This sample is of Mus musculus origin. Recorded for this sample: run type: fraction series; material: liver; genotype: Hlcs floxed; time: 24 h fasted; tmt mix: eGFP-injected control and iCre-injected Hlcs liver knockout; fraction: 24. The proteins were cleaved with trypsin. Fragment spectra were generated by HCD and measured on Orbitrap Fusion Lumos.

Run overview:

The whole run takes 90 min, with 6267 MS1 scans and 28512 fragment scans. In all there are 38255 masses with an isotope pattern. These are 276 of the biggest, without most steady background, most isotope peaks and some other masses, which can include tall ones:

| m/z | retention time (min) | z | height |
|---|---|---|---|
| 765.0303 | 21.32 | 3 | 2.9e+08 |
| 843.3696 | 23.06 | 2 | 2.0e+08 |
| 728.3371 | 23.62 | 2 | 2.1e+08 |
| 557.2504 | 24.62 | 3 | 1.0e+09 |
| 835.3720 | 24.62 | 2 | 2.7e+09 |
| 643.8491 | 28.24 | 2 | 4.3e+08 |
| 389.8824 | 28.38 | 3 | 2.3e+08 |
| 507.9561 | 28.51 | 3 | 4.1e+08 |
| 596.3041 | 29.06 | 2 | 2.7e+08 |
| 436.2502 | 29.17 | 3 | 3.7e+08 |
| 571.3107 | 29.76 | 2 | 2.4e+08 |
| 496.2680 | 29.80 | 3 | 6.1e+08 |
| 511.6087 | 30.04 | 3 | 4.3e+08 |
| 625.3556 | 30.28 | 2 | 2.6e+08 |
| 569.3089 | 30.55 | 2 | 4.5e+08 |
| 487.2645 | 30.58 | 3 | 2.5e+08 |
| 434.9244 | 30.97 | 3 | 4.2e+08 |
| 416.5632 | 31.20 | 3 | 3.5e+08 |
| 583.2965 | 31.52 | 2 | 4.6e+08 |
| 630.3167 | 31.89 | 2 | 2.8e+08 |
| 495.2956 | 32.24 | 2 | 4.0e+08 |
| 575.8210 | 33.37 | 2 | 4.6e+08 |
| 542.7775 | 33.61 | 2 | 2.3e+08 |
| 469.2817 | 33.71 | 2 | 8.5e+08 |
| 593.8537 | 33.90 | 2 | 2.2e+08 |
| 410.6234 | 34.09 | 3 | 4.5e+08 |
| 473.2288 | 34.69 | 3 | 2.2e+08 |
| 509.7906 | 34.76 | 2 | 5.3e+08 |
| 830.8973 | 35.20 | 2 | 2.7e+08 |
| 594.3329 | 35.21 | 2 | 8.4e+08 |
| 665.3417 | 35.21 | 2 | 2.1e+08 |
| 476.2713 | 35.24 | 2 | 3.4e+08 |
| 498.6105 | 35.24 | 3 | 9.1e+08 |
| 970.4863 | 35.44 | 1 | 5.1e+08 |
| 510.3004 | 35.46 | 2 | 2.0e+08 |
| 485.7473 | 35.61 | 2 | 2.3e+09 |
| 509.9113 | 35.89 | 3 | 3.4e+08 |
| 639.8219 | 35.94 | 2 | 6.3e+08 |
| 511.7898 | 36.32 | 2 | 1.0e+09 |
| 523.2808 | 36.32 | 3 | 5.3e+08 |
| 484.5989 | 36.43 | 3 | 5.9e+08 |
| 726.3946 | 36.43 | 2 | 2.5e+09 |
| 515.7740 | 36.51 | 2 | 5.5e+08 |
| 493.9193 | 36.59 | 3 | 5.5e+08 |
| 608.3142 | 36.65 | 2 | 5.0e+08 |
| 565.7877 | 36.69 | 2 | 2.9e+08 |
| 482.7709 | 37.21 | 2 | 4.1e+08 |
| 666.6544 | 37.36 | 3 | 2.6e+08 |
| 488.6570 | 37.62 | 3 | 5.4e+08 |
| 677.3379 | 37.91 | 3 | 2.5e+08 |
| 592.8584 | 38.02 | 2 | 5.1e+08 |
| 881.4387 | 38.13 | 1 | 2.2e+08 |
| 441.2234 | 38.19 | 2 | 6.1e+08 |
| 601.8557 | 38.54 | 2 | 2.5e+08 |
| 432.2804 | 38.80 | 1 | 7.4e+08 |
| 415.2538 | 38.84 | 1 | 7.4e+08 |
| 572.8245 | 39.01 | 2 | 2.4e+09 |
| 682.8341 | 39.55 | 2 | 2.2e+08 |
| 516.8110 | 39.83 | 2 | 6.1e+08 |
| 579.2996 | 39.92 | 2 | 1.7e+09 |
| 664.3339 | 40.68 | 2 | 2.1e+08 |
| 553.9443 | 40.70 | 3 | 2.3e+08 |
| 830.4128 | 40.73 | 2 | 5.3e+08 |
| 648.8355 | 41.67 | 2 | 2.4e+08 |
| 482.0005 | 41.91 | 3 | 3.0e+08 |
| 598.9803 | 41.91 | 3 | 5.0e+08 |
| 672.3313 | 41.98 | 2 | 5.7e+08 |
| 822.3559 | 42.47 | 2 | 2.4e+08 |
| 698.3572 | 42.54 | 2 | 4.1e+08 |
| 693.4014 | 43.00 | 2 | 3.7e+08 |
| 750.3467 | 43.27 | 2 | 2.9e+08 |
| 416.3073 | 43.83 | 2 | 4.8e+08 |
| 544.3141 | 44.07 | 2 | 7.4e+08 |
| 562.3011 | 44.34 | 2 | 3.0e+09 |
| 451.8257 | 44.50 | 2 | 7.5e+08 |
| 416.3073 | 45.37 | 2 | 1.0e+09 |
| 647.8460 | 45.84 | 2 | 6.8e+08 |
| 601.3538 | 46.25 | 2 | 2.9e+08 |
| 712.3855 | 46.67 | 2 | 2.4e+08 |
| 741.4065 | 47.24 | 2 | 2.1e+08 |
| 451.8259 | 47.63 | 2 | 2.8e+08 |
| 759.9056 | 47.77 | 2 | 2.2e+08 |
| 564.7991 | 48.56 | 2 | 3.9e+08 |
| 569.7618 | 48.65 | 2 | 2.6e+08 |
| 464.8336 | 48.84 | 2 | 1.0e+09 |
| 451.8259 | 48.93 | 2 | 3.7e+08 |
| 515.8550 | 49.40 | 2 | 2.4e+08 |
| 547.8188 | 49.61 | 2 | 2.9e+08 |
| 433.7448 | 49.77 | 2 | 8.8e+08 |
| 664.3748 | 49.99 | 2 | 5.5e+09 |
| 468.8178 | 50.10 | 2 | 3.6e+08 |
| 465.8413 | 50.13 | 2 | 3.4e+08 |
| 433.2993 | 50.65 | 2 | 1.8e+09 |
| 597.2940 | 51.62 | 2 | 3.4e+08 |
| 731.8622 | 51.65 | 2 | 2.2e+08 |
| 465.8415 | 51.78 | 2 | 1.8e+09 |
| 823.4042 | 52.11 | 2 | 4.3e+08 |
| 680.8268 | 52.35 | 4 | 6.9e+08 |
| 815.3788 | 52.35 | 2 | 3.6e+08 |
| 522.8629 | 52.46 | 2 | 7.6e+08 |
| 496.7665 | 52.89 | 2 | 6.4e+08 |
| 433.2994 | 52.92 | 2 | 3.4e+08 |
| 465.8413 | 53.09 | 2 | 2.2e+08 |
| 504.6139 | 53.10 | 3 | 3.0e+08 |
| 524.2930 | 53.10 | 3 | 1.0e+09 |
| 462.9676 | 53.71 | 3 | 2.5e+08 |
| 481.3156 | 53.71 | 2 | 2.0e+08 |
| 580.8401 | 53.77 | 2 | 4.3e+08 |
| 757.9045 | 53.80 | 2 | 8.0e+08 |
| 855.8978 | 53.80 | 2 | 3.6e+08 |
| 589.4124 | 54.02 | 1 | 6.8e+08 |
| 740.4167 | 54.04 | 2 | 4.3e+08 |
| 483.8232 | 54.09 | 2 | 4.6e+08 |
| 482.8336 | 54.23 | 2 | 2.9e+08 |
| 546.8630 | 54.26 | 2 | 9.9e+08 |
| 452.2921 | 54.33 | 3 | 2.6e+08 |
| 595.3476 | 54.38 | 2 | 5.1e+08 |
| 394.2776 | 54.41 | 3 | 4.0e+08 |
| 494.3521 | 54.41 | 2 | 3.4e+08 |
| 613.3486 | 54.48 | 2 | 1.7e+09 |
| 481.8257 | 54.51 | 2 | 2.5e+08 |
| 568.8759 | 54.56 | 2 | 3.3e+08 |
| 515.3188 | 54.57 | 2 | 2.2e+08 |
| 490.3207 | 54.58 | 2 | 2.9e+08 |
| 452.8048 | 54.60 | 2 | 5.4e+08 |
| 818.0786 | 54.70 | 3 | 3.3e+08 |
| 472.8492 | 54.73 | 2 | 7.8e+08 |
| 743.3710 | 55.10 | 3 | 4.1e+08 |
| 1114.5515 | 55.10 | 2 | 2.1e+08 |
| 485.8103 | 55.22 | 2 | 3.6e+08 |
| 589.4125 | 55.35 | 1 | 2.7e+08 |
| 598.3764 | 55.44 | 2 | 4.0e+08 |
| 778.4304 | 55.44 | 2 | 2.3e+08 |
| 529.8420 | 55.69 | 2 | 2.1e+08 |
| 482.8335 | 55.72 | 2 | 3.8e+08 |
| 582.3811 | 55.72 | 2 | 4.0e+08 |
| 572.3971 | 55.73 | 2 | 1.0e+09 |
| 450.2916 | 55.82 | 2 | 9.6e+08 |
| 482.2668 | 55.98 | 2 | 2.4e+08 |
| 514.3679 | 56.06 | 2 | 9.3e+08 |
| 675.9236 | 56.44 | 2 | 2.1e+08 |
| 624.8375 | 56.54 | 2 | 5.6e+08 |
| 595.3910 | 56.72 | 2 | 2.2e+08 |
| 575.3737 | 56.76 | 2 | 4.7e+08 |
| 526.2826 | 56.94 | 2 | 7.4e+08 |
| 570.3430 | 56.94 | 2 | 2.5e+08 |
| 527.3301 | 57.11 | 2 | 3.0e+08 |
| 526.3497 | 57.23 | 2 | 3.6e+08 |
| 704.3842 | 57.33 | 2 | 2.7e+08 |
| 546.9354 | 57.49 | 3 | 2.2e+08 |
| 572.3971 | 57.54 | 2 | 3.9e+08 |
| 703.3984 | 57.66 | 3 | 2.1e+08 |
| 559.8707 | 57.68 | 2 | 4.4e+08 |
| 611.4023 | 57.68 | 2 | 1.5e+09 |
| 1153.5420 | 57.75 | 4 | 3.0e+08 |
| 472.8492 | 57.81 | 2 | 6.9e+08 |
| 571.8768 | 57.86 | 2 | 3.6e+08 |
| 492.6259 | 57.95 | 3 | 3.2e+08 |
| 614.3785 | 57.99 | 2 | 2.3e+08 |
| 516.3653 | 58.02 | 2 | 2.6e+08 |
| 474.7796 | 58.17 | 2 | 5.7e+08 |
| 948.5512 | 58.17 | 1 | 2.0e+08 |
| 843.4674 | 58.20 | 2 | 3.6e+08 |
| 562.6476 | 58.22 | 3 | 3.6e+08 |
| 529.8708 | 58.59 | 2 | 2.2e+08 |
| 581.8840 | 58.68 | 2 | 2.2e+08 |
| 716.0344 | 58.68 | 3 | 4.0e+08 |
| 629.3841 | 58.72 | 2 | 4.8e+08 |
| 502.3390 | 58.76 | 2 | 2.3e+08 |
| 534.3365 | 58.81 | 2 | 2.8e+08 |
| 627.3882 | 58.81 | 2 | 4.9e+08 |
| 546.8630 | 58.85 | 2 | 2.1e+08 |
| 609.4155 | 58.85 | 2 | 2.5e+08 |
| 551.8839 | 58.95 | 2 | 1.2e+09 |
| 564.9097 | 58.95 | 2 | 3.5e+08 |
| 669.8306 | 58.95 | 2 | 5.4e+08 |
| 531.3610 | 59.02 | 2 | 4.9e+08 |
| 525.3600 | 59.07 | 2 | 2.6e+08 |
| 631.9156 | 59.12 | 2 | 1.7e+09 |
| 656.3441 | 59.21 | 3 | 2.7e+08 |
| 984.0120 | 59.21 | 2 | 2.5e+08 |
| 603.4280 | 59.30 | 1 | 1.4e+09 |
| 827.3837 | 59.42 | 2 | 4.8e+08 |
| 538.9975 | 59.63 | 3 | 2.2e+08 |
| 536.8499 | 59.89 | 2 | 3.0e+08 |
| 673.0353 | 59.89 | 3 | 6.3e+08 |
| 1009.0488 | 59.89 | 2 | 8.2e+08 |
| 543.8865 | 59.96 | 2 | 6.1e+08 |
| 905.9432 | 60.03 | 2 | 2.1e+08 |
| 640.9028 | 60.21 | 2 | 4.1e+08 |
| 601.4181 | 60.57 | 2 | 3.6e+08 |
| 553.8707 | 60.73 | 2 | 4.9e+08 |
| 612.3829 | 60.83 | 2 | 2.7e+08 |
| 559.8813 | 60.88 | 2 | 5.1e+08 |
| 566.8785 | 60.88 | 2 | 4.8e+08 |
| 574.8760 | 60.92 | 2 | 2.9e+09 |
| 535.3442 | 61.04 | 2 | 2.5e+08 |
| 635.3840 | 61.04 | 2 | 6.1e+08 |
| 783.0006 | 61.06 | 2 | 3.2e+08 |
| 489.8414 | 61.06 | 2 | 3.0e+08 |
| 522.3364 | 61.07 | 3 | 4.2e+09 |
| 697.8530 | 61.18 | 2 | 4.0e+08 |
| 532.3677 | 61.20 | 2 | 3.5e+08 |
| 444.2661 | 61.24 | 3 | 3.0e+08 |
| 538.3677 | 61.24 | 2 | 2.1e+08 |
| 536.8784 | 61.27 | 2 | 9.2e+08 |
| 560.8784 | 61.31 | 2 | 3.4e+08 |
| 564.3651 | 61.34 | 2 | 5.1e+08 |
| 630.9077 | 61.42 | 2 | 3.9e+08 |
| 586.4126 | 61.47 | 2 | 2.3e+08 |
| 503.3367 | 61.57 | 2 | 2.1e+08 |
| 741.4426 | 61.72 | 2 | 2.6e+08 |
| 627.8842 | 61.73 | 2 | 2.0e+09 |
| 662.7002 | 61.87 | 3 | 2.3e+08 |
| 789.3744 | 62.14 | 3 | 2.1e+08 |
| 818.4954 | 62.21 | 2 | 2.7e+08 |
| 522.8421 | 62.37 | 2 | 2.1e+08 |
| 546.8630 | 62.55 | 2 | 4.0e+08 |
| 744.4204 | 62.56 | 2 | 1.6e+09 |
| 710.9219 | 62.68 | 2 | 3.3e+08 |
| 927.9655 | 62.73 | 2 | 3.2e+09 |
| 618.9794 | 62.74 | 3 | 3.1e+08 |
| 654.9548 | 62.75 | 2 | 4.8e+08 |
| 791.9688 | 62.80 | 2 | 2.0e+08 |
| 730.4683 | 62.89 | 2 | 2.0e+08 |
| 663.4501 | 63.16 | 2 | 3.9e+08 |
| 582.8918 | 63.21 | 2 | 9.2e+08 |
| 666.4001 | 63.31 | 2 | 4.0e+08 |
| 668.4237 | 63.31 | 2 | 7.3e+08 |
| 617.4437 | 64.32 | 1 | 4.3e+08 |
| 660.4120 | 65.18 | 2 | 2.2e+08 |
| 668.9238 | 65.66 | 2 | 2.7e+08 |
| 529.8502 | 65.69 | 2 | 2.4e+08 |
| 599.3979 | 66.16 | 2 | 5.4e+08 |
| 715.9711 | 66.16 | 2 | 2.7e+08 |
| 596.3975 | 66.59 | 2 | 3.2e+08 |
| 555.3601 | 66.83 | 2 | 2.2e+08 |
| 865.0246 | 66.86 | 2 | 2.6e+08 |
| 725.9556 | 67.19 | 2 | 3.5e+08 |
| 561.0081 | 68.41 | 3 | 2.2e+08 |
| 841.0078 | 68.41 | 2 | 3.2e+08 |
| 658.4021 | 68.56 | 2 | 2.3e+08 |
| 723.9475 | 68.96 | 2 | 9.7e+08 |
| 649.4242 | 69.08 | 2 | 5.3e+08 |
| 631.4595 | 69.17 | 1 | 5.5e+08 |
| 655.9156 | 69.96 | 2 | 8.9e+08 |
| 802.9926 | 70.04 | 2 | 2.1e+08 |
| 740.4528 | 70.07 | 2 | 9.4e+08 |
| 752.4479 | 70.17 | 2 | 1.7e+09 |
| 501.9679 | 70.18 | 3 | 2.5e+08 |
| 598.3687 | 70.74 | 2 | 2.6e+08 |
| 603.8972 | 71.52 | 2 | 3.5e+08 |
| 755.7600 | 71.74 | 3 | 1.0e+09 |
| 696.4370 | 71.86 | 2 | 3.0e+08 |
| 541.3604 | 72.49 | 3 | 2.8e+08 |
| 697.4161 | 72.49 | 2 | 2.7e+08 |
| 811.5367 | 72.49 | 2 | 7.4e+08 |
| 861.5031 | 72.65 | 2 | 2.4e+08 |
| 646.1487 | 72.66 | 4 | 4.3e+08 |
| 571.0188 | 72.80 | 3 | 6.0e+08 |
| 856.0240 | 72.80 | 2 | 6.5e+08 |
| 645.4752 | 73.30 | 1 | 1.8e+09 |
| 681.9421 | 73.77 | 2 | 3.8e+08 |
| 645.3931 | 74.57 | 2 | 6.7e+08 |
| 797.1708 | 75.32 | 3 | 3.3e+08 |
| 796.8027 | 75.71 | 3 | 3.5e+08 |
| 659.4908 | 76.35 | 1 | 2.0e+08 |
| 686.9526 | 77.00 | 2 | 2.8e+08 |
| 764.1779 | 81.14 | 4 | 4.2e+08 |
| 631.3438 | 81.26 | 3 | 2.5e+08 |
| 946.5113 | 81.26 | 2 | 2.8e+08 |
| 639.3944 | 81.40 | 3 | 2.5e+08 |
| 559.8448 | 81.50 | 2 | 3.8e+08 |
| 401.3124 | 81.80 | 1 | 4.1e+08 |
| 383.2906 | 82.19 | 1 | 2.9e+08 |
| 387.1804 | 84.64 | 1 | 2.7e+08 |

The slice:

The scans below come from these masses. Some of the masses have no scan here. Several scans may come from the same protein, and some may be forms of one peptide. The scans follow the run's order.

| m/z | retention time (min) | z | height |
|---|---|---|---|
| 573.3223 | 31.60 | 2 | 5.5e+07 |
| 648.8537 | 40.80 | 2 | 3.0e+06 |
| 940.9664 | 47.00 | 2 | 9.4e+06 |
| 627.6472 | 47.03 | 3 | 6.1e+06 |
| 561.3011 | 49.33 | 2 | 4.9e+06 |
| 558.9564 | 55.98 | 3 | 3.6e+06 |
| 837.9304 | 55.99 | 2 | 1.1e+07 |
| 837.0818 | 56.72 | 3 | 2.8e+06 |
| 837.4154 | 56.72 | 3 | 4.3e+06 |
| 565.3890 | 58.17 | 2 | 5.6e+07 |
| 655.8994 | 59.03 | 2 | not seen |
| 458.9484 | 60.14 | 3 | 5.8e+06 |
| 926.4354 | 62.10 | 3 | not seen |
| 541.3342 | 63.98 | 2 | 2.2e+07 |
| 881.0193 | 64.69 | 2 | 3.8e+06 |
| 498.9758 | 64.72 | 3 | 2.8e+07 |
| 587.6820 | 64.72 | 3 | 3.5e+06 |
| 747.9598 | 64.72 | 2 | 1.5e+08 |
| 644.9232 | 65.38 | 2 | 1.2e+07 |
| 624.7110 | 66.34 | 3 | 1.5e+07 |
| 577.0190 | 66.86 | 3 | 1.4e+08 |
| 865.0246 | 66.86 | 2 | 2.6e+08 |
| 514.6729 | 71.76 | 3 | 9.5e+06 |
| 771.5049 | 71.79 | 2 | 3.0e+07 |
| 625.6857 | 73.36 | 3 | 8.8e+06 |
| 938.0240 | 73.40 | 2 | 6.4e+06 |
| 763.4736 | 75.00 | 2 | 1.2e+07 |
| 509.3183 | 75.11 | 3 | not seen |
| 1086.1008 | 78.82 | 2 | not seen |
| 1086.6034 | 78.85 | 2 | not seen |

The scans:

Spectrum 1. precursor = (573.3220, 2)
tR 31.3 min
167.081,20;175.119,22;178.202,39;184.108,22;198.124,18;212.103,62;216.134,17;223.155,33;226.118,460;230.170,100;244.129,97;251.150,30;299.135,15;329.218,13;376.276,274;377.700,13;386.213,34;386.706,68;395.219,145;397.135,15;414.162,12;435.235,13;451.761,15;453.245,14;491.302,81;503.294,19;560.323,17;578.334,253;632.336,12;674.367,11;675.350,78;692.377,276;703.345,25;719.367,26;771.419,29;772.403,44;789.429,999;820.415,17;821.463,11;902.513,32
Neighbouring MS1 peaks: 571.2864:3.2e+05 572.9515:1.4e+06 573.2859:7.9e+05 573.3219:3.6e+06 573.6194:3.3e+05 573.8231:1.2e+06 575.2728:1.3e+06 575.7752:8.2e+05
Peptide matches:
  GSVLPNSDK[TMT6plex] (firm)
Protein: Sterol carrier protein 2 (Scp2, P32020)
Assignments:
184.108  internal PN-CO
212.103  internal PN
216.134  a3
226.118  b3-H2O
230.170  cleaved tag
244.129  b3
299.135  internal PNS
376.276  y1
386.213  y5-H2O^2
386.706  y5-NH3^2
395.219  y5^2
414.162  internal PNSD
451.761  y6^2
491.302  y2
560.323  y3-H2O
578.334  y3
674.367  y4-H2O
675.350  y4-NH3
692.377  y4
771.419  y5-H2O
772.403  y5-NH3
789.429  y5
902.513  y6

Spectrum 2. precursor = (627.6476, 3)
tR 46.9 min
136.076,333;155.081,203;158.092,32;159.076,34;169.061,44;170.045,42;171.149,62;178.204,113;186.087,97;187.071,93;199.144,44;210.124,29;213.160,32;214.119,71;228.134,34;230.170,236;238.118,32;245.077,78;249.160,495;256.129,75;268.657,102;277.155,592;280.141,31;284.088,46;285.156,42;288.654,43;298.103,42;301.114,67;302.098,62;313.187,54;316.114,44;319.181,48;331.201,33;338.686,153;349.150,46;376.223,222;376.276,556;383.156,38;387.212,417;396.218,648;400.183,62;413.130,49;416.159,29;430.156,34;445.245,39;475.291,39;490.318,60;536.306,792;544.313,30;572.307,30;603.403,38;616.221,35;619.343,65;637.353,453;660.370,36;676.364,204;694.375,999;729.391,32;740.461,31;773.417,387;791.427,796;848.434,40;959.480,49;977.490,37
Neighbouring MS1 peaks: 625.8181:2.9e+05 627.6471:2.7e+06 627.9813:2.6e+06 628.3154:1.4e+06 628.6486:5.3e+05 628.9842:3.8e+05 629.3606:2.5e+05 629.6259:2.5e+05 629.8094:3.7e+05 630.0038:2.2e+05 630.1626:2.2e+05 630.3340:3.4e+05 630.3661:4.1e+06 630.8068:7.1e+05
Peptide matches:
  YLVVNADEGEPGTC[Carbamidomethyl]K[TMT6plex] (firm)
Protein: NADH dehydrogenase [ubiquinone] flavoprotein 1, mitochondrial (Ndufv1, Q91YT0)
Assignments:
136.076  imm. Y
155.081  internal PG
158.092  internal NA-CO
159.076  internal GT
171.149  internal VV-CO
186.087  internal NA
187.071  internal AD
199.144  internal VV
213.160  internal LV
214.119  internal VN
230.170  cleaved tag
238.118  internal PGT-H2O
245.077  internal DE
249.160  a2
256.129  internal PGT
268.657  y2^2
277.155  b2
284.088  internal DEG-H2O
285.156  internal VNA
298.103  internal ADE-H2O
301.114  internal NAD
302.098  internal DEG
313.187  internal VVN
316.114  internal ADE
319.181  y3^2
338.686  y4-H2O^2
376.223  b3
376.276  y1
387.212  y5-H2O^2
396.218  y5^2
400.183  internal VNAD
416.159  internal PGTC[Carbamidomethyl]
430.156  internal NADE
475.291  b4
536.306  y2
572.307  b5-NH3
619.343  y3-H2O
637.353  y3
660.370  b6
676.364  y4-H2O
694.375  y4
773.417  y5-H2O
791.427  y5
959.480  y7-H2O
977.490  y7

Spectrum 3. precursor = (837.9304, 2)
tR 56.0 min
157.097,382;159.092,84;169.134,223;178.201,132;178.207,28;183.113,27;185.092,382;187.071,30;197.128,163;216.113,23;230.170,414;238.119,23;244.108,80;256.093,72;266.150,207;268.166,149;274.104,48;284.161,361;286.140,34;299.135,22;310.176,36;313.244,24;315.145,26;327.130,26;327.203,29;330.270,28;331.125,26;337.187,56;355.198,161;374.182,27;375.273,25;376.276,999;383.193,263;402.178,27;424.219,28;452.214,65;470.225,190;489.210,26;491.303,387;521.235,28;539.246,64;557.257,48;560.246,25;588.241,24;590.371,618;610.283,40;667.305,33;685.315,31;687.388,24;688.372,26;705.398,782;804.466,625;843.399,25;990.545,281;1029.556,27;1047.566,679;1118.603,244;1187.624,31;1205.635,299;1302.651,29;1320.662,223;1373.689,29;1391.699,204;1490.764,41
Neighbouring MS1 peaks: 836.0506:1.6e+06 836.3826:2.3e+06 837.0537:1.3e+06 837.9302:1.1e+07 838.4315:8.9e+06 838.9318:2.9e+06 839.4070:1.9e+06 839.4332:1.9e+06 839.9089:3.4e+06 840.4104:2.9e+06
Peptide matches:
  SPVADSAGWVDVDK[TMT6plex] (firm)
Protein: Sulfide:quinone oxidoreductase, mitochondrial (Sqor, Q9R112)
Assignments:
157.097  a2
159.092  imm. W
169.134  internal PV-CO
185.092  b2
187.071  internal AD
197.128  internal PV
216.113  internal GW-CO
230.170  cleaved tag
244.108  internal GW
256.093  internal ADS-H2O
266.150  b3-H2O
268.166  internal PVA
274.104  internal ADS
284.161  b3
286.140  internal VAD
315.145  internal AGW
327.203  a4
331.125  internal DSAG
337.187  b4-H2O
355.198  b4
376.276  y1
383.193  internal PVAD
402.178  internal SAGW
452.214  b5-H2O
470.225  b5
491.303  y2
539.246  b6-H2O
557.257  b6
590.371  y3
610.283  b7-H2O
667.305  b8-H2O
685.315  b8
687.388  y4-H2O
688.372  y4-NH3
705.398  y4
804.466  y5
990.545  y6
1029.556  y7-H2O
1047.566  y7
1118.603  y8
1187.624  y9-H2O
1205.635  y9
1302.651  y10-H2O
1320.662  y10
1373.689  y11-H2O
1391.699  y11
1490.764  y12

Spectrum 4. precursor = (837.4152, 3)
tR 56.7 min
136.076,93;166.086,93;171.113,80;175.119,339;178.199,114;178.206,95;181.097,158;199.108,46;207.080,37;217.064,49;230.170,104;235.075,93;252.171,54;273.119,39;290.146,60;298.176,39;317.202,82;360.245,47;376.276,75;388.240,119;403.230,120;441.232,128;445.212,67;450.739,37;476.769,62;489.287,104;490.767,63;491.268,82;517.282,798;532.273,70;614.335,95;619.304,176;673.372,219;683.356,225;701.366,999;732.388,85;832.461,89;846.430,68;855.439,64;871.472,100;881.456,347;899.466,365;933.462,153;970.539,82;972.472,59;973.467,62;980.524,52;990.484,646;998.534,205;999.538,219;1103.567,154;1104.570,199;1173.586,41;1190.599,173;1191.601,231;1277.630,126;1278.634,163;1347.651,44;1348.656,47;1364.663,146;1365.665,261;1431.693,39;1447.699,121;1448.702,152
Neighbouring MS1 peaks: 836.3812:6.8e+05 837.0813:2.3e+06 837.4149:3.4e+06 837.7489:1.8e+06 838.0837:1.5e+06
Peptide matches:
  [TMT6plex]-SAEPSPTVM[Oxidation]SSSLGSNLSELDR as its M+1 isotope (firm)
Protein: Paxillin (Pxn, Q8VI36)
Assignments:
171.113  internal LG
175.119  y1
181.097  internal PT-H2O
199.108  internal PT
207.080  internal M[Oxidation]S-CO
217.064  internal M[Oxidation]S-H2O
230.170  cleaved tag
235.075  internal M[Oxidation]S
273.119  y2-NH3
290.146  y2
298.176  internal PTV
317.202  b1
360.245  a2
388.240  b2
403.230  y3
445.212  internal PTVM[Oxidation]
489.287  a3
517.282  b3
532.273  y4
614.335  b4
619.304  y5
673.372  a5
683.356  b5-H2O
701.366  b5
732.388  y6
846.430  y7
871.472  a7
881.456  b7-H2O
899.466  b7
933.462  y8
970.539  a8
972.472  y9-H2O
973.467  y9-NH3
980.524  b8-H2O
990.484  y9
998.534  b8
999.538  b8 isotope
1103.567  y10
1104.570  y10 isotope
1190.599  y11
1191.601  y11 isotope
1277.630  y12
1278.634  y12 isotope
1364.663  y13
1365.665  y13 isotope
1447.699  y14-CH4SO
1448.702  y14-CH4SO isotope

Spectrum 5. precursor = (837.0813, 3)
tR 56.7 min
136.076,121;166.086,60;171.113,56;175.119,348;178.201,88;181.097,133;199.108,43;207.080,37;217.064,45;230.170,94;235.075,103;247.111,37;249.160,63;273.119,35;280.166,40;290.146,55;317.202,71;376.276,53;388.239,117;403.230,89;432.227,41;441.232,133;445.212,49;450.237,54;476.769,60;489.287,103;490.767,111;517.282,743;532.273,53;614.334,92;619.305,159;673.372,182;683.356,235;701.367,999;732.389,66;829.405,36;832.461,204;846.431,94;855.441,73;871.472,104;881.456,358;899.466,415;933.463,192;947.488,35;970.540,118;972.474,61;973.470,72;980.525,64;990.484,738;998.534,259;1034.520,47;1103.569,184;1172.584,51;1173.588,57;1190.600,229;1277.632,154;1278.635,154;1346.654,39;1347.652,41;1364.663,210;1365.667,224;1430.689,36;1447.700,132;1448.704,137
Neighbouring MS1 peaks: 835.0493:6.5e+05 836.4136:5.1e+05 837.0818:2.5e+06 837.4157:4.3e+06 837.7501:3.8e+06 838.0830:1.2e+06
Peptide matches:
  [TMT6plex]-SAEPSPTVM[Oxidation]SSSLGSNLSELDR (firm)
Protein: Paxillin (Pxn, Q8VI36)
Assignments:
171.113  internal LG
175.119  y1
181.097  internal PT-H2O
199.108  internal PT
207.080  internal M[Oxidation]S-CO
217.064  internal M[Oxidation]S-H2O
230.170  cleaved tag
235.075  internal M[Oxidation]S
247.111  internal VM[Oxidation]
273.119  y2-NH3
290.146  y2
317.202  b1
388.239  b2
403.230  y3
445.212  internal PTVM[Oxidation]
489.287  a3
517.282  b3
532.273  y4
614.334  b4
619.305  y5
673.372  a5
683.356  b5-H2O
701.367  b5
732.389  y6
829.405  y7-NH3
846.431  y7
871.472  a7
881.456  b7-H2O
899.466  b7
933.463  y8
970.540  a8
972.474  y9-H2O
973.470  y9-H2O isotope
980.525  b8-H2O
990.484  y9
998.534  b8
1103.569  y10
1172.584  y11-H2O
1173.588  y11-H2O isotope
1190.600  y11
1277.632  y12
1278.635  y12 isotope
1346.654  y13-H2O
1347.652  y13-H2O isotope
1364.663  y13
1365.667  y13 isotope
1447.700  y14-CH4SO
1448.704  y14-CH4SO isotope

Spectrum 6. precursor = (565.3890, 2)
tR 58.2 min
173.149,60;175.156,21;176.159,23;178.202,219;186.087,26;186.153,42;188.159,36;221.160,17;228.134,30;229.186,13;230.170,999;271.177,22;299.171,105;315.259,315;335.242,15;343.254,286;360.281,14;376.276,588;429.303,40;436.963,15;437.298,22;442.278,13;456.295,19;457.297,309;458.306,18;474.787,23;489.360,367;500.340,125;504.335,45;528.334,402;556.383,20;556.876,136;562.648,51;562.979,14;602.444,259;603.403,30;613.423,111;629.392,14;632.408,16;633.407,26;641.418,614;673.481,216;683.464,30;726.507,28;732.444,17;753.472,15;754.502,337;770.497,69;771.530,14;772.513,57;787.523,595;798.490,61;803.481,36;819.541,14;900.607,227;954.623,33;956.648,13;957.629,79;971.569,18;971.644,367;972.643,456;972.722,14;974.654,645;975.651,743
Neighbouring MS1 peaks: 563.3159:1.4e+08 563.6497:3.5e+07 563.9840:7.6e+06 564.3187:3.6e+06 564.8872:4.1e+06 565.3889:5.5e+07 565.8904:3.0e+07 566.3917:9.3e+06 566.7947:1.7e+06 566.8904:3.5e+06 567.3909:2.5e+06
Peptide matches: no reliable match

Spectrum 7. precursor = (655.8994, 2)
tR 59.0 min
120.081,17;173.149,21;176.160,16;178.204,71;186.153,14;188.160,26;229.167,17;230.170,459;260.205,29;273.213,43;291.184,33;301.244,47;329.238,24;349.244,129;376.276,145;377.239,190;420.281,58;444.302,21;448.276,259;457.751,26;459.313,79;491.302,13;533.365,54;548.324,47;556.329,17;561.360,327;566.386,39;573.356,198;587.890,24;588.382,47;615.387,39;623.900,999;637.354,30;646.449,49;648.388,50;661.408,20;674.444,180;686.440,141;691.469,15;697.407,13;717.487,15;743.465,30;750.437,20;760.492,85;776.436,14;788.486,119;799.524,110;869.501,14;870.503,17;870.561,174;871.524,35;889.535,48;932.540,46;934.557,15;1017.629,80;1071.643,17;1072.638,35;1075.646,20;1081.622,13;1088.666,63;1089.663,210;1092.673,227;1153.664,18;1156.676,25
Peptide matches:
  [TMT6plex]-FALINM[Oxidation]K[TMT6plex] (firm)
Protein: Cytochrome P450 3A13 (Cyp3a13, Q64464)
Assignments:
120.081  imm. F
230.170  cleaved tag
349.244  a1
376.276  y1
377.239  b1
420.281  a2
448.276  b2
459.313  y2-CH4SO
533.365  a3
561.360  b3
573.356  y3-CH4SO
623.900  precursor-CH4SO^2
637.354  y3
646.449  a4
674.444  b4
686.440  y4-CH4SO
750.437  y4
760.492  a5
788.486  b5
799.524  y5-CH4SO
870.561  y6-CH4SO
871.524  b6-CH4SO
934.557  y6

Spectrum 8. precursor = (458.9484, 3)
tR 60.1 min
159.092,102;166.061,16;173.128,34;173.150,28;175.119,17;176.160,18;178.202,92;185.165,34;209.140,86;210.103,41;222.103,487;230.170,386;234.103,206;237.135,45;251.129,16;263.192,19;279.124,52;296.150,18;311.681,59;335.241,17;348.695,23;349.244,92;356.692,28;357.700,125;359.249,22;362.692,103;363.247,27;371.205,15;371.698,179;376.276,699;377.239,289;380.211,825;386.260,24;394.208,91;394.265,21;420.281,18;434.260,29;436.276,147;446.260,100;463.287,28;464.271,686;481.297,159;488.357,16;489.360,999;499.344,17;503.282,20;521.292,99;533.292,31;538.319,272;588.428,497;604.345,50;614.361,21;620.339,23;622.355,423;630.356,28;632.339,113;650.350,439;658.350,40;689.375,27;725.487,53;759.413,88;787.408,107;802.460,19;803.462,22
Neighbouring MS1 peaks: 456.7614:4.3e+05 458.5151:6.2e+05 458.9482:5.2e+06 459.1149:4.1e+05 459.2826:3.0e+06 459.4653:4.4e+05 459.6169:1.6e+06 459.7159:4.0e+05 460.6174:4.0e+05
Peptide matches:
  [TMT6plex]-FSWHVIK[TMT6plex] (firm)
Protein: Glutathione reductase, mitochondrial (Gsr, P47791)
Assignments:
159.092  imm. W
209.140  internal HV-CO
230.170  cleaved tag
237.135  internal HV
349.244  a1
359.249  y1-NH3
363.247  y4^2
376.276  y1
377.239  b1
394.208  b4^2
436.276  a2
446.260  b2-H2O
464.271  b2
489.360  y2
588.428  y3
622.355  a3
632.339  b3-H2O
650.350  b3
725.487  y4
759.413  a4
787.408  b4

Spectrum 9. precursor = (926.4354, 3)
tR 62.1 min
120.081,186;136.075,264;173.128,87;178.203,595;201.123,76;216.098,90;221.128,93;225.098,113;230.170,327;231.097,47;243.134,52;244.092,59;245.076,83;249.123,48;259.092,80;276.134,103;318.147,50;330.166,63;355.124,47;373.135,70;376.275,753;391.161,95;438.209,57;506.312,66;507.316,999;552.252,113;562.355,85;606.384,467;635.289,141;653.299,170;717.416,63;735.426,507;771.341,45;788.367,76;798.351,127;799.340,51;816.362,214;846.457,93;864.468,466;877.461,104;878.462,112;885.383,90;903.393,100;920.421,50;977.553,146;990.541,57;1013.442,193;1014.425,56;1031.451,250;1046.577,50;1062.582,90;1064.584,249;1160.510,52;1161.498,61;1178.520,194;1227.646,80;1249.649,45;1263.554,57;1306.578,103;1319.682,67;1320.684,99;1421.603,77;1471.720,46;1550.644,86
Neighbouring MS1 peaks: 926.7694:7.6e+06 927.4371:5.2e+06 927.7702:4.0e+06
Peptide matches:
  HSVNNTYSQFQDEYSLEEVMK[TMT6plex] (firm)
Protein: Sterol carrier protein 2 (Scp2, P32020)
Assignments:
120.081  imm. F
136.075  imm. Y
173.128  internal SL-CO
201.123  internal SL
216.098  internal NT
225.098  b2
230.170  cleaved tag
231.097  internal EE-CO
243.134  internal LE
244.092  internal QD
245.076  internal DE
259.092  internal EE
276.134  internal QF
318.147  b6-H2O^2
330.166  internal SLE
355.124  internal QDE-H2O
373.135  internal QDE
376.275  y1
391.161  internal FQD
438.209  b4
507.316  y2
552.252  b5
606.384  y3
635.289  b6-H2O
653.299  b6
717.416  y4-H2O
735.426  y4
788.367  a7
798.351  b7-H2O
799.340  b7-NH3
816.362  b7
846.457  y5-H2O
864.468  y5
885.383  b8-H2O
903.393  b8
977.553  y6
1013.442  b9-H2O
1014.425  b9-NH3
1031.451  b9
1046.577  y7-H2O
1064.584  y7
1160.510  b10-H2O
1161.498  b10-NH3
1178.520  b10
1227.646  y8
1306.578  b11
1421.603  b12
1471.720  y10
1550.644  b13

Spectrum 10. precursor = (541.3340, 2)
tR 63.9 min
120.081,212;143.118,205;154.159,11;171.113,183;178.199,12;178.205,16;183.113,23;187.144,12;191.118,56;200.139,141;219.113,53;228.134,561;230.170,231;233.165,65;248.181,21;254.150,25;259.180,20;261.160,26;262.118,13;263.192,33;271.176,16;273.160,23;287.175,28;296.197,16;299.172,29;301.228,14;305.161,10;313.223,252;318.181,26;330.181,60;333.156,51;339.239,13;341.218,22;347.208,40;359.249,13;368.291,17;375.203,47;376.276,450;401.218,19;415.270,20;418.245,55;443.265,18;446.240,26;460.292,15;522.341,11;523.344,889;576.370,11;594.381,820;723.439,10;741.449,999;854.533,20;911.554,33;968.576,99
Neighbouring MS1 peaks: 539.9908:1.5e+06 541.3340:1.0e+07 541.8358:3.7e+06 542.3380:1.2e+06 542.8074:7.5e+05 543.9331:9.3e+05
Peptide matches:
  IGGIFAFK[TMT6plex] (firm)
Protein: Sterol carrier protein 2 (Scp2, P32020)
Assignments:
120.081  imm. F
143.118  a2
171.113  b2
191.118  internal FA-CO
200.139  a3
219.113  internal FA
228.134  b3
230.170  cleaved tag
233.165  internal IF-CO
261.160  internal IF
313.223  a4
318.181  internal GIF
341.218  b4
359.249  y1-NH3
375.203  internal GGIF
376.276  y1
523.344  y2
576.370  y3-H2O
594.381  y3
723.439  y4-H2O
741.449  y4
854.533  y5
911.554  y6
968.576  y7

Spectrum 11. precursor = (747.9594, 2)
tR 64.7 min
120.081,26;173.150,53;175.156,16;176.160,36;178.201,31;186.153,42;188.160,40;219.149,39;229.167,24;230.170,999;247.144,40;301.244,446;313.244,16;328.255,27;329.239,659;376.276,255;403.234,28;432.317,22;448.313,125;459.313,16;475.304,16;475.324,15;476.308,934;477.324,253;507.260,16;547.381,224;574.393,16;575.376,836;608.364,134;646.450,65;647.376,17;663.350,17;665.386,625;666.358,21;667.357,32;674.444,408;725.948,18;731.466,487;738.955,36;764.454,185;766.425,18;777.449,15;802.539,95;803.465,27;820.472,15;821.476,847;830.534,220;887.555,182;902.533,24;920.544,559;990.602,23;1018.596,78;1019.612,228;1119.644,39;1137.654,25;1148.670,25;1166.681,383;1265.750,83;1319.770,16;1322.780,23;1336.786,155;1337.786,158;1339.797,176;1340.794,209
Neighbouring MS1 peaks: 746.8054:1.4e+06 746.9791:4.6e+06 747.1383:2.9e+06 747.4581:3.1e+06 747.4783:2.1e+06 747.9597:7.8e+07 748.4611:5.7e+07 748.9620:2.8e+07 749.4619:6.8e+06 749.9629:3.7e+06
Peptide matches:
  [TMT6plex]-VFVVGVGMTK[TMT6plex] (firm)
Protein: Sterol carrier protein 2 (Scp2, P32020)
Assignments:
120.081  imm. F
219.149  internal FV-CO
230.170  cleaved tag
247.144  internal FV
301.244  a1
329.239  b1
376.276  y1
403.234  internal FVVG
448.313  a2
459.313  y2-H2O
476.308  b2
477.324  y2
547.381  a3
575.376  b3
608.364  y3
646.450  a4
647.376  y4-H2O
665.386  y4
674.444  b4
731.466  b5
738.955  precursor-H2O^2
764.454  y5
802.539  a6
803.465  y6-H2O
821.476  y6
830.534  b6
887.555  b7
902.533  y7-H2O
920.544  y7
990.602  a8
1018.596  b8
1019.612  y8
1119.644  b9
1148.670  y9-H2O
1166.681  y9

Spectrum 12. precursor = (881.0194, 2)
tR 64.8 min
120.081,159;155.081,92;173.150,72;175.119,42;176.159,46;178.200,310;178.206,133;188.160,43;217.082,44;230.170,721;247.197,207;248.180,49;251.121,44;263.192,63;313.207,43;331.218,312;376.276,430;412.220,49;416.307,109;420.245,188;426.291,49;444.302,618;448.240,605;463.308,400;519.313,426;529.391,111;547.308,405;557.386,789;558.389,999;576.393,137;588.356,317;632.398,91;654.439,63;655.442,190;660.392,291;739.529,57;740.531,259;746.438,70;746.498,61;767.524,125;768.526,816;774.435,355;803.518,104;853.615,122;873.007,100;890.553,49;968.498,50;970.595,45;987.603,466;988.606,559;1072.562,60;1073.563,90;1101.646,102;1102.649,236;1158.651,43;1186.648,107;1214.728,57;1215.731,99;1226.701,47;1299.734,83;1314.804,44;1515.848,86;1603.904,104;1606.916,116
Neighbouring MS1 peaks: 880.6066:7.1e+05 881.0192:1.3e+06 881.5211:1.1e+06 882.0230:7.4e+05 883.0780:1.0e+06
Peptide matches:
  [TMT6plex]-W[Dioxidation]VINPSGGLISK[TMT6plex] (good)
Protein: Sterol carrier protein 2 (Scp2, P32020)
Assignments:
230.170  cleaved tag
376.276  y1
412.220  internal INPS
420.245  a1
448.240  b1
463.308  y2
519.313  a2
547.308  b2
576.393  y3
632.398  a3
660.392  b3
746.438  a4
746.498  y5
774.435  b4
803.518  y6
890.553  y7
987.603  y8
988.606  y8 isotope
1072.562  b8
1101.646  y9
1214.728  y10

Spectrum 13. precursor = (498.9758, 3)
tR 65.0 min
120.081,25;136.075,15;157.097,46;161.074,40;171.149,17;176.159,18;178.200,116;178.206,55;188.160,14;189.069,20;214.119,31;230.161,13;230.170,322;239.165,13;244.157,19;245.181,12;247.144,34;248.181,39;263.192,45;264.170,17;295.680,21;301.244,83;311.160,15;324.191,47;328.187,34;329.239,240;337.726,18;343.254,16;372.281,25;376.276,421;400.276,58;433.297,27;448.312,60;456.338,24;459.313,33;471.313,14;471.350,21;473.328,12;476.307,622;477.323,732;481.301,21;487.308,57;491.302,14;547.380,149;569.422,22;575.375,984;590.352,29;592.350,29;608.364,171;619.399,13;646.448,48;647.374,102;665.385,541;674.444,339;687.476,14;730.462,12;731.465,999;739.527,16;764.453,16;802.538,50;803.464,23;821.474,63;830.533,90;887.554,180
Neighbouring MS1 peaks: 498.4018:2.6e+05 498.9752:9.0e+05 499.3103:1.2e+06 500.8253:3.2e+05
The same neutral mass as scan 11, in a different charge state and at about the same time. Shared peaks include that scan's b6, b7, y1, y2, y3, y4, y5 and y6.
Peptide matches:
  [TMT6plex]-VFVVGVGMTK[TMT6plex] (firm)
Protein: Sterol carrier protein 2 (Scp2, P32020)
Assignments:
120.081  imm. F
157.097  internal VG
161.074  internal GM-CO
189.069  internal GM
214.119  internal GVG
230.161  y2-H2O^2
230.170  cleaved tag
239.165  y2^2
247.144  internal FV
295.680  y3-H2O^2
301.244  a1
324.191  y4-H2O^2
329.239  b1
376.276  y1
448.312  a2
459.313  y2-H2O
476.307  b2
477.323  y2
547.380  a3
575.375  b3
590.352  y3-H2O
608.364  y3
646.448  a4
647.374  y4-H2O
665.385  y4
674.444  b4
731.465  b5
764.453  y5
802.538  a6
803.464  y6-H2O
821.474  y6
830.533  b6
887.554  b7

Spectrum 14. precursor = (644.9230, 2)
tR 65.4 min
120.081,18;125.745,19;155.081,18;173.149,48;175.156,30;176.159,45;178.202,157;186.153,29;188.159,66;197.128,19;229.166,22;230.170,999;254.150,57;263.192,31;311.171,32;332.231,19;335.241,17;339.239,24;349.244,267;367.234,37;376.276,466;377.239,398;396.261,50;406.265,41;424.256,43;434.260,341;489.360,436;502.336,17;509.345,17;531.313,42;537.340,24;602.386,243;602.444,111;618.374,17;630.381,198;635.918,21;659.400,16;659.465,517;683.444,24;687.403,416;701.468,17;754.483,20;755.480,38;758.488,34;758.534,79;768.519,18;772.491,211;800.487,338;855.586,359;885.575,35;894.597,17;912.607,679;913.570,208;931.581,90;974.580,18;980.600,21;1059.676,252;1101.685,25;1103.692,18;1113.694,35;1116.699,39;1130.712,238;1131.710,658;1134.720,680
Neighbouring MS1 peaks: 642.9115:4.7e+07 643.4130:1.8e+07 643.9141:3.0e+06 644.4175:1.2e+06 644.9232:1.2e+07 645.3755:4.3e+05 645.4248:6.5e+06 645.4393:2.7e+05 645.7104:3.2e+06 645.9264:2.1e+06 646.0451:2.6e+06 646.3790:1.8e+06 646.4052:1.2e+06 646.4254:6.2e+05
Peptide matches:
  [TMT6plex]-FGPVGILK[TMT6plex] (firm)
Protein: Cytochrome P450 3A13 (Cyp3a13, Q64464)
Assignments:
120.081  imm. F
155.081  internal GP
197.128  internal PV
230.170  cleaved tag
254.150  internal GPV
311.171  internal GPVG
349.244  a1
367.234  internal PVGI
376.276  y1
377.239  b1
406.265  a2
434.260  b2
489.360  y2
531.313  b3
602.386  a4
602.444  y3
630.381  b4
635.918  precursor-H2O^2
659.465  y4
687.403  b5
758.534  y5
772.491  a6
800.487  b6
855.586  y6
885.575  a7
912.607  y7
913.570  b7

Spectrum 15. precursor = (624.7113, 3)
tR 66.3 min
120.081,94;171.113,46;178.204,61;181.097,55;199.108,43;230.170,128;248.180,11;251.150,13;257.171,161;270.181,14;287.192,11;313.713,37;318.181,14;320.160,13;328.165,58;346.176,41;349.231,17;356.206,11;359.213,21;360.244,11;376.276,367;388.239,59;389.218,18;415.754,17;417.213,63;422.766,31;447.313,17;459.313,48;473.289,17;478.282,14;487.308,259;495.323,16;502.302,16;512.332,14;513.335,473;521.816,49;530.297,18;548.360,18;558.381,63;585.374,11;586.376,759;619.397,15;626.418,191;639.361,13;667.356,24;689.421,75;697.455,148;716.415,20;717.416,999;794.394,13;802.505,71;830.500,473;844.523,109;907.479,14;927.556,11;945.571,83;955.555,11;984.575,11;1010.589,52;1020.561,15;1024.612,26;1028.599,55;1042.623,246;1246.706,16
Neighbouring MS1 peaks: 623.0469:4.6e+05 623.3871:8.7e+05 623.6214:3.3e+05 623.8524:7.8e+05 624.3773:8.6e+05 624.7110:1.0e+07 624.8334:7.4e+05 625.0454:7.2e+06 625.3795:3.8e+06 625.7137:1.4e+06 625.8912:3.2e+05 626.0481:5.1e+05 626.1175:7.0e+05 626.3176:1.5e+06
Peptide matches:
  [TMT6plex]-GTVVMIPTFALHK[TMT6plex] (firm)
Protein: Cytochrome P450 3A13 (Cyp3a13, Q64464)
Assignments:
120.081  imm. F
171.113  internal PT-CO
181.097  internal PT-H2O
199.108  internal PT
230.170  cleaved tag
251.150  internal LH
257.171  y2^2
287.192  b1
313.713  y3^2
320.160  internal TFA
328.165  internal PTF-H2O
346.176  internal PTF
349.231  y4^2
360.244  a2
376.276  y1
388.239  b2
417.213  internal PTFA
422.766  y5^2
459.313  a3
473.289  y6^2
487.308  b3
495.323  y2-H2O
513.335  y2
521.816  y7^2
530.297  internal PTFAL
558.381  a4
586.376  b4
626.418  y3
667.356  internal PTFALH
689.421  a5
697.455  y4
717.416  b5
802.505  a6
830.500  b6
844.523  y5
927.556  b7
945.571  y6
1010.589  b8-H2O
1024.612  y7-H2O
1028.599  b8
1042.623  y7
1246.706  b10

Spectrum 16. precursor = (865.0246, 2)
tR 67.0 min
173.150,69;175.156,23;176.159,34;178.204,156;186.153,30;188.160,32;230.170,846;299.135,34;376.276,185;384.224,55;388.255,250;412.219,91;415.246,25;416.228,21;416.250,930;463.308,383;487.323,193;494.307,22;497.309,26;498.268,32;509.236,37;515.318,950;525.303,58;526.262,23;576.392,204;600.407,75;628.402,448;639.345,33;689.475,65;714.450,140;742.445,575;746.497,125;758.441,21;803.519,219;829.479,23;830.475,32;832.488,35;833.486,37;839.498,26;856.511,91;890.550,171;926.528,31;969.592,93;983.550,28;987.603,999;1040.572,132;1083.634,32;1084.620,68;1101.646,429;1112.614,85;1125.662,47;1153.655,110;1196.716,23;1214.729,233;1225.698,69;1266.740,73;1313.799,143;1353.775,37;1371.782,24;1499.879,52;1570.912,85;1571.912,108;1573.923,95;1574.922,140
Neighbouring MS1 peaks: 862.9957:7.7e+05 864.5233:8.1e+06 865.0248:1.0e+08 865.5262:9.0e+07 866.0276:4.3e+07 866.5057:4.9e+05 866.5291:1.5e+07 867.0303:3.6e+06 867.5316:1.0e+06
Against scan 12, this peptide measures about 31.99 Da lighter. The peaks in common include that scan's y2, y3, y5, y6, y7, y8, y9 and y10. Shifted by that mass: scan 12's b1 to 416.250, b2 to 515.318, b3 to 628.402, b4 to 742.445, b8 to 1040.572.
Peptide matches:
  [TMT6plex]-WVINPSGGLISK[TMT6plex] (firm)
Protein: Sterol carrier protein 2 (Scp2, P32020)
Assignments:
230.170  cleaved tag
299.135  internal NPS
376.276  y1
388.255  a1
412.219  internal INPS
416.250  b1
463.308  y2
487.323  a2
494.307  y8^2
497.309  b2-H2O
515.318  b2
525.303  internal PSGGLI
576.392  y3
600.407  a3
628.402  b3
689.475  y4
714.450  a4
742.445  b4
746.497  y5
803.519  y6
839.498  b5
856.511  precursor-NH3^2
890.550  y7
926.528  b6
969.592  y8-H2O
983.550  b7
987.603  y8
1040.572  b8
1083.634  y9-H2O
1084.620  y9-NH3
1101.646  y9
1125.662  a9
1153.655  b9
1196.716  y10-H2O
1214.729  y10
1266.740  b10
1313.799  y11
1353.775  b11

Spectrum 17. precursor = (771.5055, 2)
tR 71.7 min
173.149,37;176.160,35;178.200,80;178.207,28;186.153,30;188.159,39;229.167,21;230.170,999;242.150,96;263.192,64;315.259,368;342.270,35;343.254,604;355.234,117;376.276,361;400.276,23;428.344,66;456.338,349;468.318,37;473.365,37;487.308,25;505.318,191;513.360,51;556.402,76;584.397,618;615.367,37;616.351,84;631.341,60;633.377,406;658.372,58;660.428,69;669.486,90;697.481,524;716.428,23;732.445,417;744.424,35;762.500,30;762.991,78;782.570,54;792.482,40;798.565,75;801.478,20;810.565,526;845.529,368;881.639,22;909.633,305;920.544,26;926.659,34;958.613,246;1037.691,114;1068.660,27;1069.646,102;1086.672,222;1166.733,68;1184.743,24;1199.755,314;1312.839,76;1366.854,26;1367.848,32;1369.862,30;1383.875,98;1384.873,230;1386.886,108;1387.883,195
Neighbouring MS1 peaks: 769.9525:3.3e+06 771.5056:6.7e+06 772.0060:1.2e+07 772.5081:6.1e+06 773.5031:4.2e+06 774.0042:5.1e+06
Peptide matches:
  [TMT6plex]-IIQLLVQEK[TMT6plex] (firm)
Protein: 3 beta-hydroxysteroid dehydrogenase/Delta 5-->4-isomerase type 3 (Hsd3b3, P26150)
Assignments:
230.170  cleaved tag
242.150  internal IQ
315.259  a1
343.254  b1
355.234  internal IQL
376.276  y1
428.344  a2
456.338  b2
468.318  internal IQLL
487.308  y2-H2O
505.318  y2
556.402  a3
584.397  b3
615.367  y3-H2O
616.351  y3-NH3
633.377  y3
669.486  a4
697.481  b4
732.445  y4
762.500  precursor-H2O^2
762.991  precursor-NH3^2
782.570  a5
810.565  b5
845.529  y5
881.639  a6
909.633  b6
958.613  y6
1037.691  b7
1068.660  y7-H2O
1069.646  y7-NH3
1086.672  y7
1166.733  b8
1199.755  y8

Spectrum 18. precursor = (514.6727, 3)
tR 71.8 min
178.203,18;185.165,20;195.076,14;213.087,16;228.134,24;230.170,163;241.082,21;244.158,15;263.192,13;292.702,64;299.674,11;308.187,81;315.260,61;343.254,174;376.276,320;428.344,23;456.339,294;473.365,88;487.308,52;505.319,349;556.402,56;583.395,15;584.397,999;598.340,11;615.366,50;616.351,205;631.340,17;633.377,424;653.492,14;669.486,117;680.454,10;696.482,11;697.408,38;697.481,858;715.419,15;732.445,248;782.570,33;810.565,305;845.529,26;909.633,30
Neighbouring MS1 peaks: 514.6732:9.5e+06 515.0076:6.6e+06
Same neutral mass as scan 17, at another charge and at about the same time. The peaks in common include scan 17's b4, b5, b6, y1, y2, y3, y4 and y5.
Peptide matches:
  [TMT6plex]-IIQLLVQEK[TMT6plex] (firm)
Protein: 3 beta-hydroxysteroid dehydrogenase/Delta 5-->4-isomerase type 3 (Hsd3b3, P26150)
Assignments:
228.134  internal VQ
230.170  cleaved tag
244.158  y2-H2O^2
308.187  y3-H2O^2
315.260  a1
343.254  b1
376.276  y1
428.344  a2
456.339  b2
487.308  y2-H2O
505.319  y2
556.402  a3
584.397  b3
615.366  y3-H2O
616.351  y3-NH3
633.377  y3
669.486  a4
680.454  b4-NH3
697.481  b4
715.419  y4-NH3
732.445  y4
782.570  a5
810.565  b5
845.529  y5
909.633  b6

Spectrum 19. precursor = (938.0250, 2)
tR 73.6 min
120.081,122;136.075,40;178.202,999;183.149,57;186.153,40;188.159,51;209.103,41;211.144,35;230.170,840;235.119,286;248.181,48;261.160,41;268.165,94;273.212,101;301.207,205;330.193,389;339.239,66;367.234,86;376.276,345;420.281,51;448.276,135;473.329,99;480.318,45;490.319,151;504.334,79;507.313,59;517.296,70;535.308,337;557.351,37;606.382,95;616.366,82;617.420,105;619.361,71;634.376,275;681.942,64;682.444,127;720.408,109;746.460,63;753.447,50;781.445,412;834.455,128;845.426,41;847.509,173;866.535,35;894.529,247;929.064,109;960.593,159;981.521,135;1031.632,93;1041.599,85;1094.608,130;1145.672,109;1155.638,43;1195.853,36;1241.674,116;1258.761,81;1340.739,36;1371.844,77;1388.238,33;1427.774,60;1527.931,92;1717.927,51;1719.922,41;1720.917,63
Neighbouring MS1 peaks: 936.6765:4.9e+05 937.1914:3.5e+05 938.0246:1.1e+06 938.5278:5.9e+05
Peptide matches:
  [TMT6plex]-AFSVFLFNTENK[TMT6plex] (firm)
Protein: Isopentenyl-diphosphate Delta-isomerase 1 (Idi1, P58044)
Assignments:
120.081  imm. F
230.170  cleaved tag
261.160  internal FL
273.212  a1
301.207  b1
376.276  y1
420.281  a2
448.276  b2
490.319  y2
507.313  a3
517.296  b3-H2O
535.308  b3
606.382  a4
616.366  b4-H2O
619.361  y3
634.376  b4
720.408  y4
753.447  a5
781.445  b5
834.455  y5
866.535  a6
894.529  b6
981.521  y6
1041.599  b7
1094.608  y7
1155.638  b8
1241.674  y8
1340.739  y9
1427.774  y10

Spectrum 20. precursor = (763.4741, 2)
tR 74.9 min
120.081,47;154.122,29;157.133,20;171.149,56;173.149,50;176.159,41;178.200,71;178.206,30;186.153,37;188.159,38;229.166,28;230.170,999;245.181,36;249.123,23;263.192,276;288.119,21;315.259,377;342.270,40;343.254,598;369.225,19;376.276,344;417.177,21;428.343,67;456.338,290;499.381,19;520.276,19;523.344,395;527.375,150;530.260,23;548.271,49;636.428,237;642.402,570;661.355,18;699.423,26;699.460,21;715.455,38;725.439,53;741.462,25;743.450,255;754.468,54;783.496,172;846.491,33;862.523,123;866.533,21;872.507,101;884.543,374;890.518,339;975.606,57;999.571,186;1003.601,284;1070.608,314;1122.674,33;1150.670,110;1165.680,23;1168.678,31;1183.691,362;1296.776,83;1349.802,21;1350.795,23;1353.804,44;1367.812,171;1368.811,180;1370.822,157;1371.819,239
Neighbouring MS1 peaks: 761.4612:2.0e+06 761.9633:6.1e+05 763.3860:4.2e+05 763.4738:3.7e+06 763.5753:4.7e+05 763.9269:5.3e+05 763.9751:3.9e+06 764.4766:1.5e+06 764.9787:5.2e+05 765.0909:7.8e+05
Peptide matches:
  [TMT6plex]-IIADTFLFK[TMT6plex] (firm)
Protein: Isopentenyl-diphosphate Delta-isomerase 1 (Idi1, P58044)
Assignments:
120.081  imm. F
230.170  cleaved tag
249.123  internal TF
288.119  internal ADT
315.259  a1
343.254  b1
376.276  y1
428.343  a2
456.338  b2
499.381  a3
523.344  y2
527.375  b3
636.428  y3
642.402  b4
715.455  a5
725.439  b5-H2O
743.450  b5
754.468  precursor-H2O^2
783.496  y4
862.523  a6
866.533  y5-H2O
872.507  b6-H2O
884.543  y5
890.518  b6
975.606  a7
999.571  y6
1003.601  b7
1070.608  y7
1122.674  a8
1150.670  b8
1165.680  y8-H2O
1183.691  y8

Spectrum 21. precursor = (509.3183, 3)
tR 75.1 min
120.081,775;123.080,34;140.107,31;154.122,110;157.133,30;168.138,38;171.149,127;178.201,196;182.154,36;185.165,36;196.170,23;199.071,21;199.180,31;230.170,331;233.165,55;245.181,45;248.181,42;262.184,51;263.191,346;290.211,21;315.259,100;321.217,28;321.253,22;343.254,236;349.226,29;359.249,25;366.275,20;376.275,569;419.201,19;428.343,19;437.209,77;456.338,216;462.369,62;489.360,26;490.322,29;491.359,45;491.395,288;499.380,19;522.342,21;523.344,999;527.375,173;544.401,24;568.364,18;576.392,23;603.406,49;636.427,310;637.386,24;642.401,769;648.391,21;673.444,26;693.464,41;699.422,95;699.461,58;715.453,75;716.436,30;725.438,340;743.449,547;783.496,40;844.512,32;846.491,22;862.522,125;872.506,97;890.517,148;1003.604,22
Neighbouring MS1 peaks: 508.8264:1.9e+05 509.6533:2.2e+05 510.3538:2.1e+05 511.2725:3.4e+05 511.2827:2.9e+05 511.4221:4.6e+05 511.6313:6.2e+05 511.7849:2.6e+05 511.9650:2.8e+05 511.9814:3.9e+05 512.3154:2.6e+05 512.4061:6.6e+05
Same neutral mass as scan 20, in a different charge state and at about the same time. Recurring here: that scan's b4, b5, b6, b7, y1, y2, y3 and y4.
Peptide matches:
  [TMT6plex]-IIADTFLFK[TMT6plex] (firm)
Protein: Isopentenyl-diphosphate Delta-isomerase 1 (Idi1, P58044)
Assignments:
120.081  imm. F
230.170  cleaved tag
315.259  a1
343.254  b1
359.249  y1-NH3
376.275  y1
428.343  a2
456.338  b2
499.380  a3
523.344  y2
527.375  b3
636.427  y3
642.401  b4
715.453  a5
725.438  b5-H2O
743.449  b5
783.496  y4
862.522  a6
872.506  b6-H2O
890.517  b6
1003.604  b7

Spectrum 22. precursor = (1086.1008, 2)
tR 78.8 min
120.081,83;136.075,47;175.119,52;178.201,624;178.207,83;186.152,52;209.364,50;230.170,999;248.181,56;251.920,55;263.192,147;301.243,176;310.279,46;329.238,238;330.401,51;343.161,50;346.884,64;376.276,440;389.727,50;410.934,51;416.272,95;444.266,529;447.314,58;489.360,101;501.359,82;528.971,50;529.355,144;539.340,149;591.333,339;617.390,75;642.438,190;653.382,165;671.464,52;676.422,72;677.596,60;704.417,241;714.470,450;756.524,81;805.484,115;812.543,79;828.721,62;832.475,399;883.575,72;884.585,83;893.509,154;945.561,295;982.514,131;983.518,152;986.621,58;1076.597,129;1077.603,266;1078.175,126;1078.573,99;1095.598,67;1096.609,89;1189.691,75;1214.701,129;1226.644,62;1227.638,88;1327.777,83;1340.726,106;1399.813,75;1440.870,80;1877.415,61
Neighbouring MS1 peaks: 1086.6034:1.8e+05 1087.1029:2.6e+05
Peptide matches:
  [TMT6plex]-VDFLQLMINSQNYK[TMT6plex] (firm)
Protein: Cytochrome P450 3A13 (Cyp3a13, Q64464)
Assignments:
120.081  imm. F
136.075  imm. Y
230.170  cleaved tag
301.243  a1
329.238  b1
376.276  y1
416.272  a2
444.266  b2
539.340  y2
591.333  b3
653.382  y3
676.422  a4
704.417  b4
832.475  b5
945.561  b6
982.514  y6
983.518  y6 isotope
1076.597  b7
1078.573  y7-NH3
1095.598  y7
1096.609  y7 isotope
1189.691  b8
1226.644  y8
1227.638  y8 isotope

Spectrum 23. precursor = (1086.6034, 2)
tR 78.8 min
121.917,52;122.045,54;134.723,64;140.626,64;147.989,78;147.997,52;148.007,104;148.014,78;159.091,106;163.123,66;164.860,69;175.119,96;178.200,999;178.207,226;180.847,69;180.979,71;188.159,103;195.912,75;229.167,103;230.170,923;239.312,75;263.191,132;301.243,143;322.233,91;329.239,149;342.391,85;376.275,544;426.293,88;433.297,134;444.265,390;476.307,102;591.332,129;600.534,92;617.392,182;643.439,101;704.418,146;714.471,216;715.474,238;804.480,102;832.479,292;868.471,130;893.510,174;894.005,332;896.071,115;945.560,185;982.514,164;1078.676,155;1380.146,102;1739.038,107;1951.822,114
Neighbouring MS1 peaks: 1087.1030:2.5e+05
Peptide matches:
  [TMT6plex]-VDFLQLMINSQNYK[TMT6plex] as its M+1 isotope (firm)
Protein: Cytochrome P450 3A13 (Cyp3a13, Q64464)
Assignments:
230.170  cleaved tag
301.243  a1
329.239  b1
376.275  y1
444.265  b2
591.332  b3
704.418  b4
804.480  a5
832.479  b5
868.471  y5
945.560  b6
982.514  y6

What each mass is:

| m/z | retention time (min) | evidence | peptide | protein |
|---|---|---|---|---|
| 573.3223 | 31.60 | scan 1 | GSVLPNSDK[TMT6plex] | Scp2 |
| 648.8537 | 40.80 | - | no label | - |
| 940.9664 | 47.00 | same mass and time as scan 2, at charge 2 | YLVVNADEGEPGTC[Carbamidomethyl]K[TMT6plex] | Ndufv1 |
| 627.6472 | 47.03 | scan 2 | YLVVNADEGEPGTC[Carbamidomethyl]K[TMT6plex] | Ndufv1 |
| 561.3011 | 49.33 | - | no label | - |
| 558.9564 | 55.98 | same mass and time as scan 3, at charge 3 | SPVADSAGWVDVDK[TMT6plex] | Sqor |
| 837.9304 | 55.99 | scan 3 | SPVADSAGWVDVDK[TMT6plex] | Sqor |
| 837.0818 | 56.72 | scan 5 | [TMT6plex]-SAEPSPTVM[Oxidation]SSSLGSNLSELDR | Pxn |
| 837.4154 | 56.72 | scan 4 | [TMT6plex]-SAEPSPTVM[Oxidation]SSSLGSNLSELDR as its M+1 isotope | Pxn |
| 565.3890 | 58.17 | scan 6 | no label | - |
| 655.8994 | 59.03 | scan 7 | [TMT6plex]-FALINM[Oxidation]K[TMT6plex] | Cyp3a13 |
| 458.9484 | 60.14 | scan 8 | [TMT6plex]-FSWHVIK[TMT6plex] | Gsr |
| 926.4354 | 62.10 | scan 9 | HSVNNTYSQFQDEYSLEEVMK[TMT6plex] | Scp2 |
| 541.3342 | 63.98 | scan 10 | IGGIFAFK[TMT6plex] | Scp2 |
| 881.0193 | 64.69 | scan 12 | [TMT6plex]-W[Dioxidation]VINPSGGLISK[TMT6plex] | Scp2 |
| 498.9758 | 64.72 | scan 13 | [TMT6plex]-VFVVGVGMTK[TMT6plex] | Scp2 |
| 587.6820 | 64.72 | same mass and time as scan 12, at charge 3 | [TMT6plex]-W[Dioxidation]VINPSGGLISK[TMT6plex] | Scp2 |
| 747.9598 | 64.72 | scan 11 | [TMT6plex]-VFVVGVGMTK[TMT6plex] | Scp2 |
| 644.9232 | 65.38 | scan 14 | [TMT6plex]-FGPVGILK[TMT6plex] | Cyp3a13 |
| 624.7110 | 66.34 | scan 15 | [TMT6plex]-GTVVMIPTFALHK[TMT6plex] | Cyp3a13 |
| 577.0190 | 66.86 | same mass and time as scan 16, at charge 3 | [TMT6plex]-WVINPSGGLISK[TMT6plex] | Scp2 |
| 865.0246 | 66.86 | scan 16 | [TMT6plex]-WVINPSGGLISK[TMT6plex] | Scp2 |
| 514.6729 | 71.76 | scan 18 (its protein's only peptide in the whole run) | [TMT6plex]-IIQLLVQEK[TMT6plex] | Hsd3b3 (rests on one peptide) |
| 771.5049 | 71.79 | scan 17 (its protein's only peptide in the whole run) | [TMT6plex]-IIQLLVQEK[TMT6plex] | Hsd3b3 (rests on one peptide) |
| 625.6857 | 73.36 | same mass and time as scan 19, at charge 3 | [TMT6plex]-AFSVFLFNTENK[TMT6plex] | Idi1 |
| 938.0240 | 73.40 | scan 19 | [TMT6plex]-AFSVFLFNTENK[TMT6plex] | Idi1 |
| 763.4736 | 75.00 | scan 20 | [TMT6plex]-IIADTFLFK[TMT6plex] | Idi1 |
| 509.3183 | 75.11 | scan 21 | [TMT6plex]-IIADTFLFK[TMT6plex] | Idi1 |
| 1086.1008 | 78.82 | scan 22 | [TMT6plex]-VDFLQLMINSQNYK[TMT6plex] | Cyp3a13 |
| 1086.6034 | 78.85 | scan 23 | [TMT6plex]-VDFLQLMINSQNYK[TMT6plex] as its M+1 isotope | Cyp3a13 |

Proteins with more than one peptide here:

- Scans 1, 9, 10, 11, 12, 13 and 16: 5 peptides of Sterol carrier protein 2 (Scp2, P32020). These scans cover residues 14-23, 191-211, 342-353, 455-462 and 483-491 of its 547 residues.
- Scans 7, 14, 15, 22 and 23: 4 peptides of Cytochrome P450 3A13 (Cyp3a13, Q64464). These scans cover residues 108-115, 269-282, 391-403 and 447-453 of its 503 residues.
- Scans 19, 20 and 21: 2 peptides of Isopentenyl-diphosphate Delta-isomerase 1 (Idi1, P58044). These scans cover residues 53-64 and 199-207 of its 227 residues.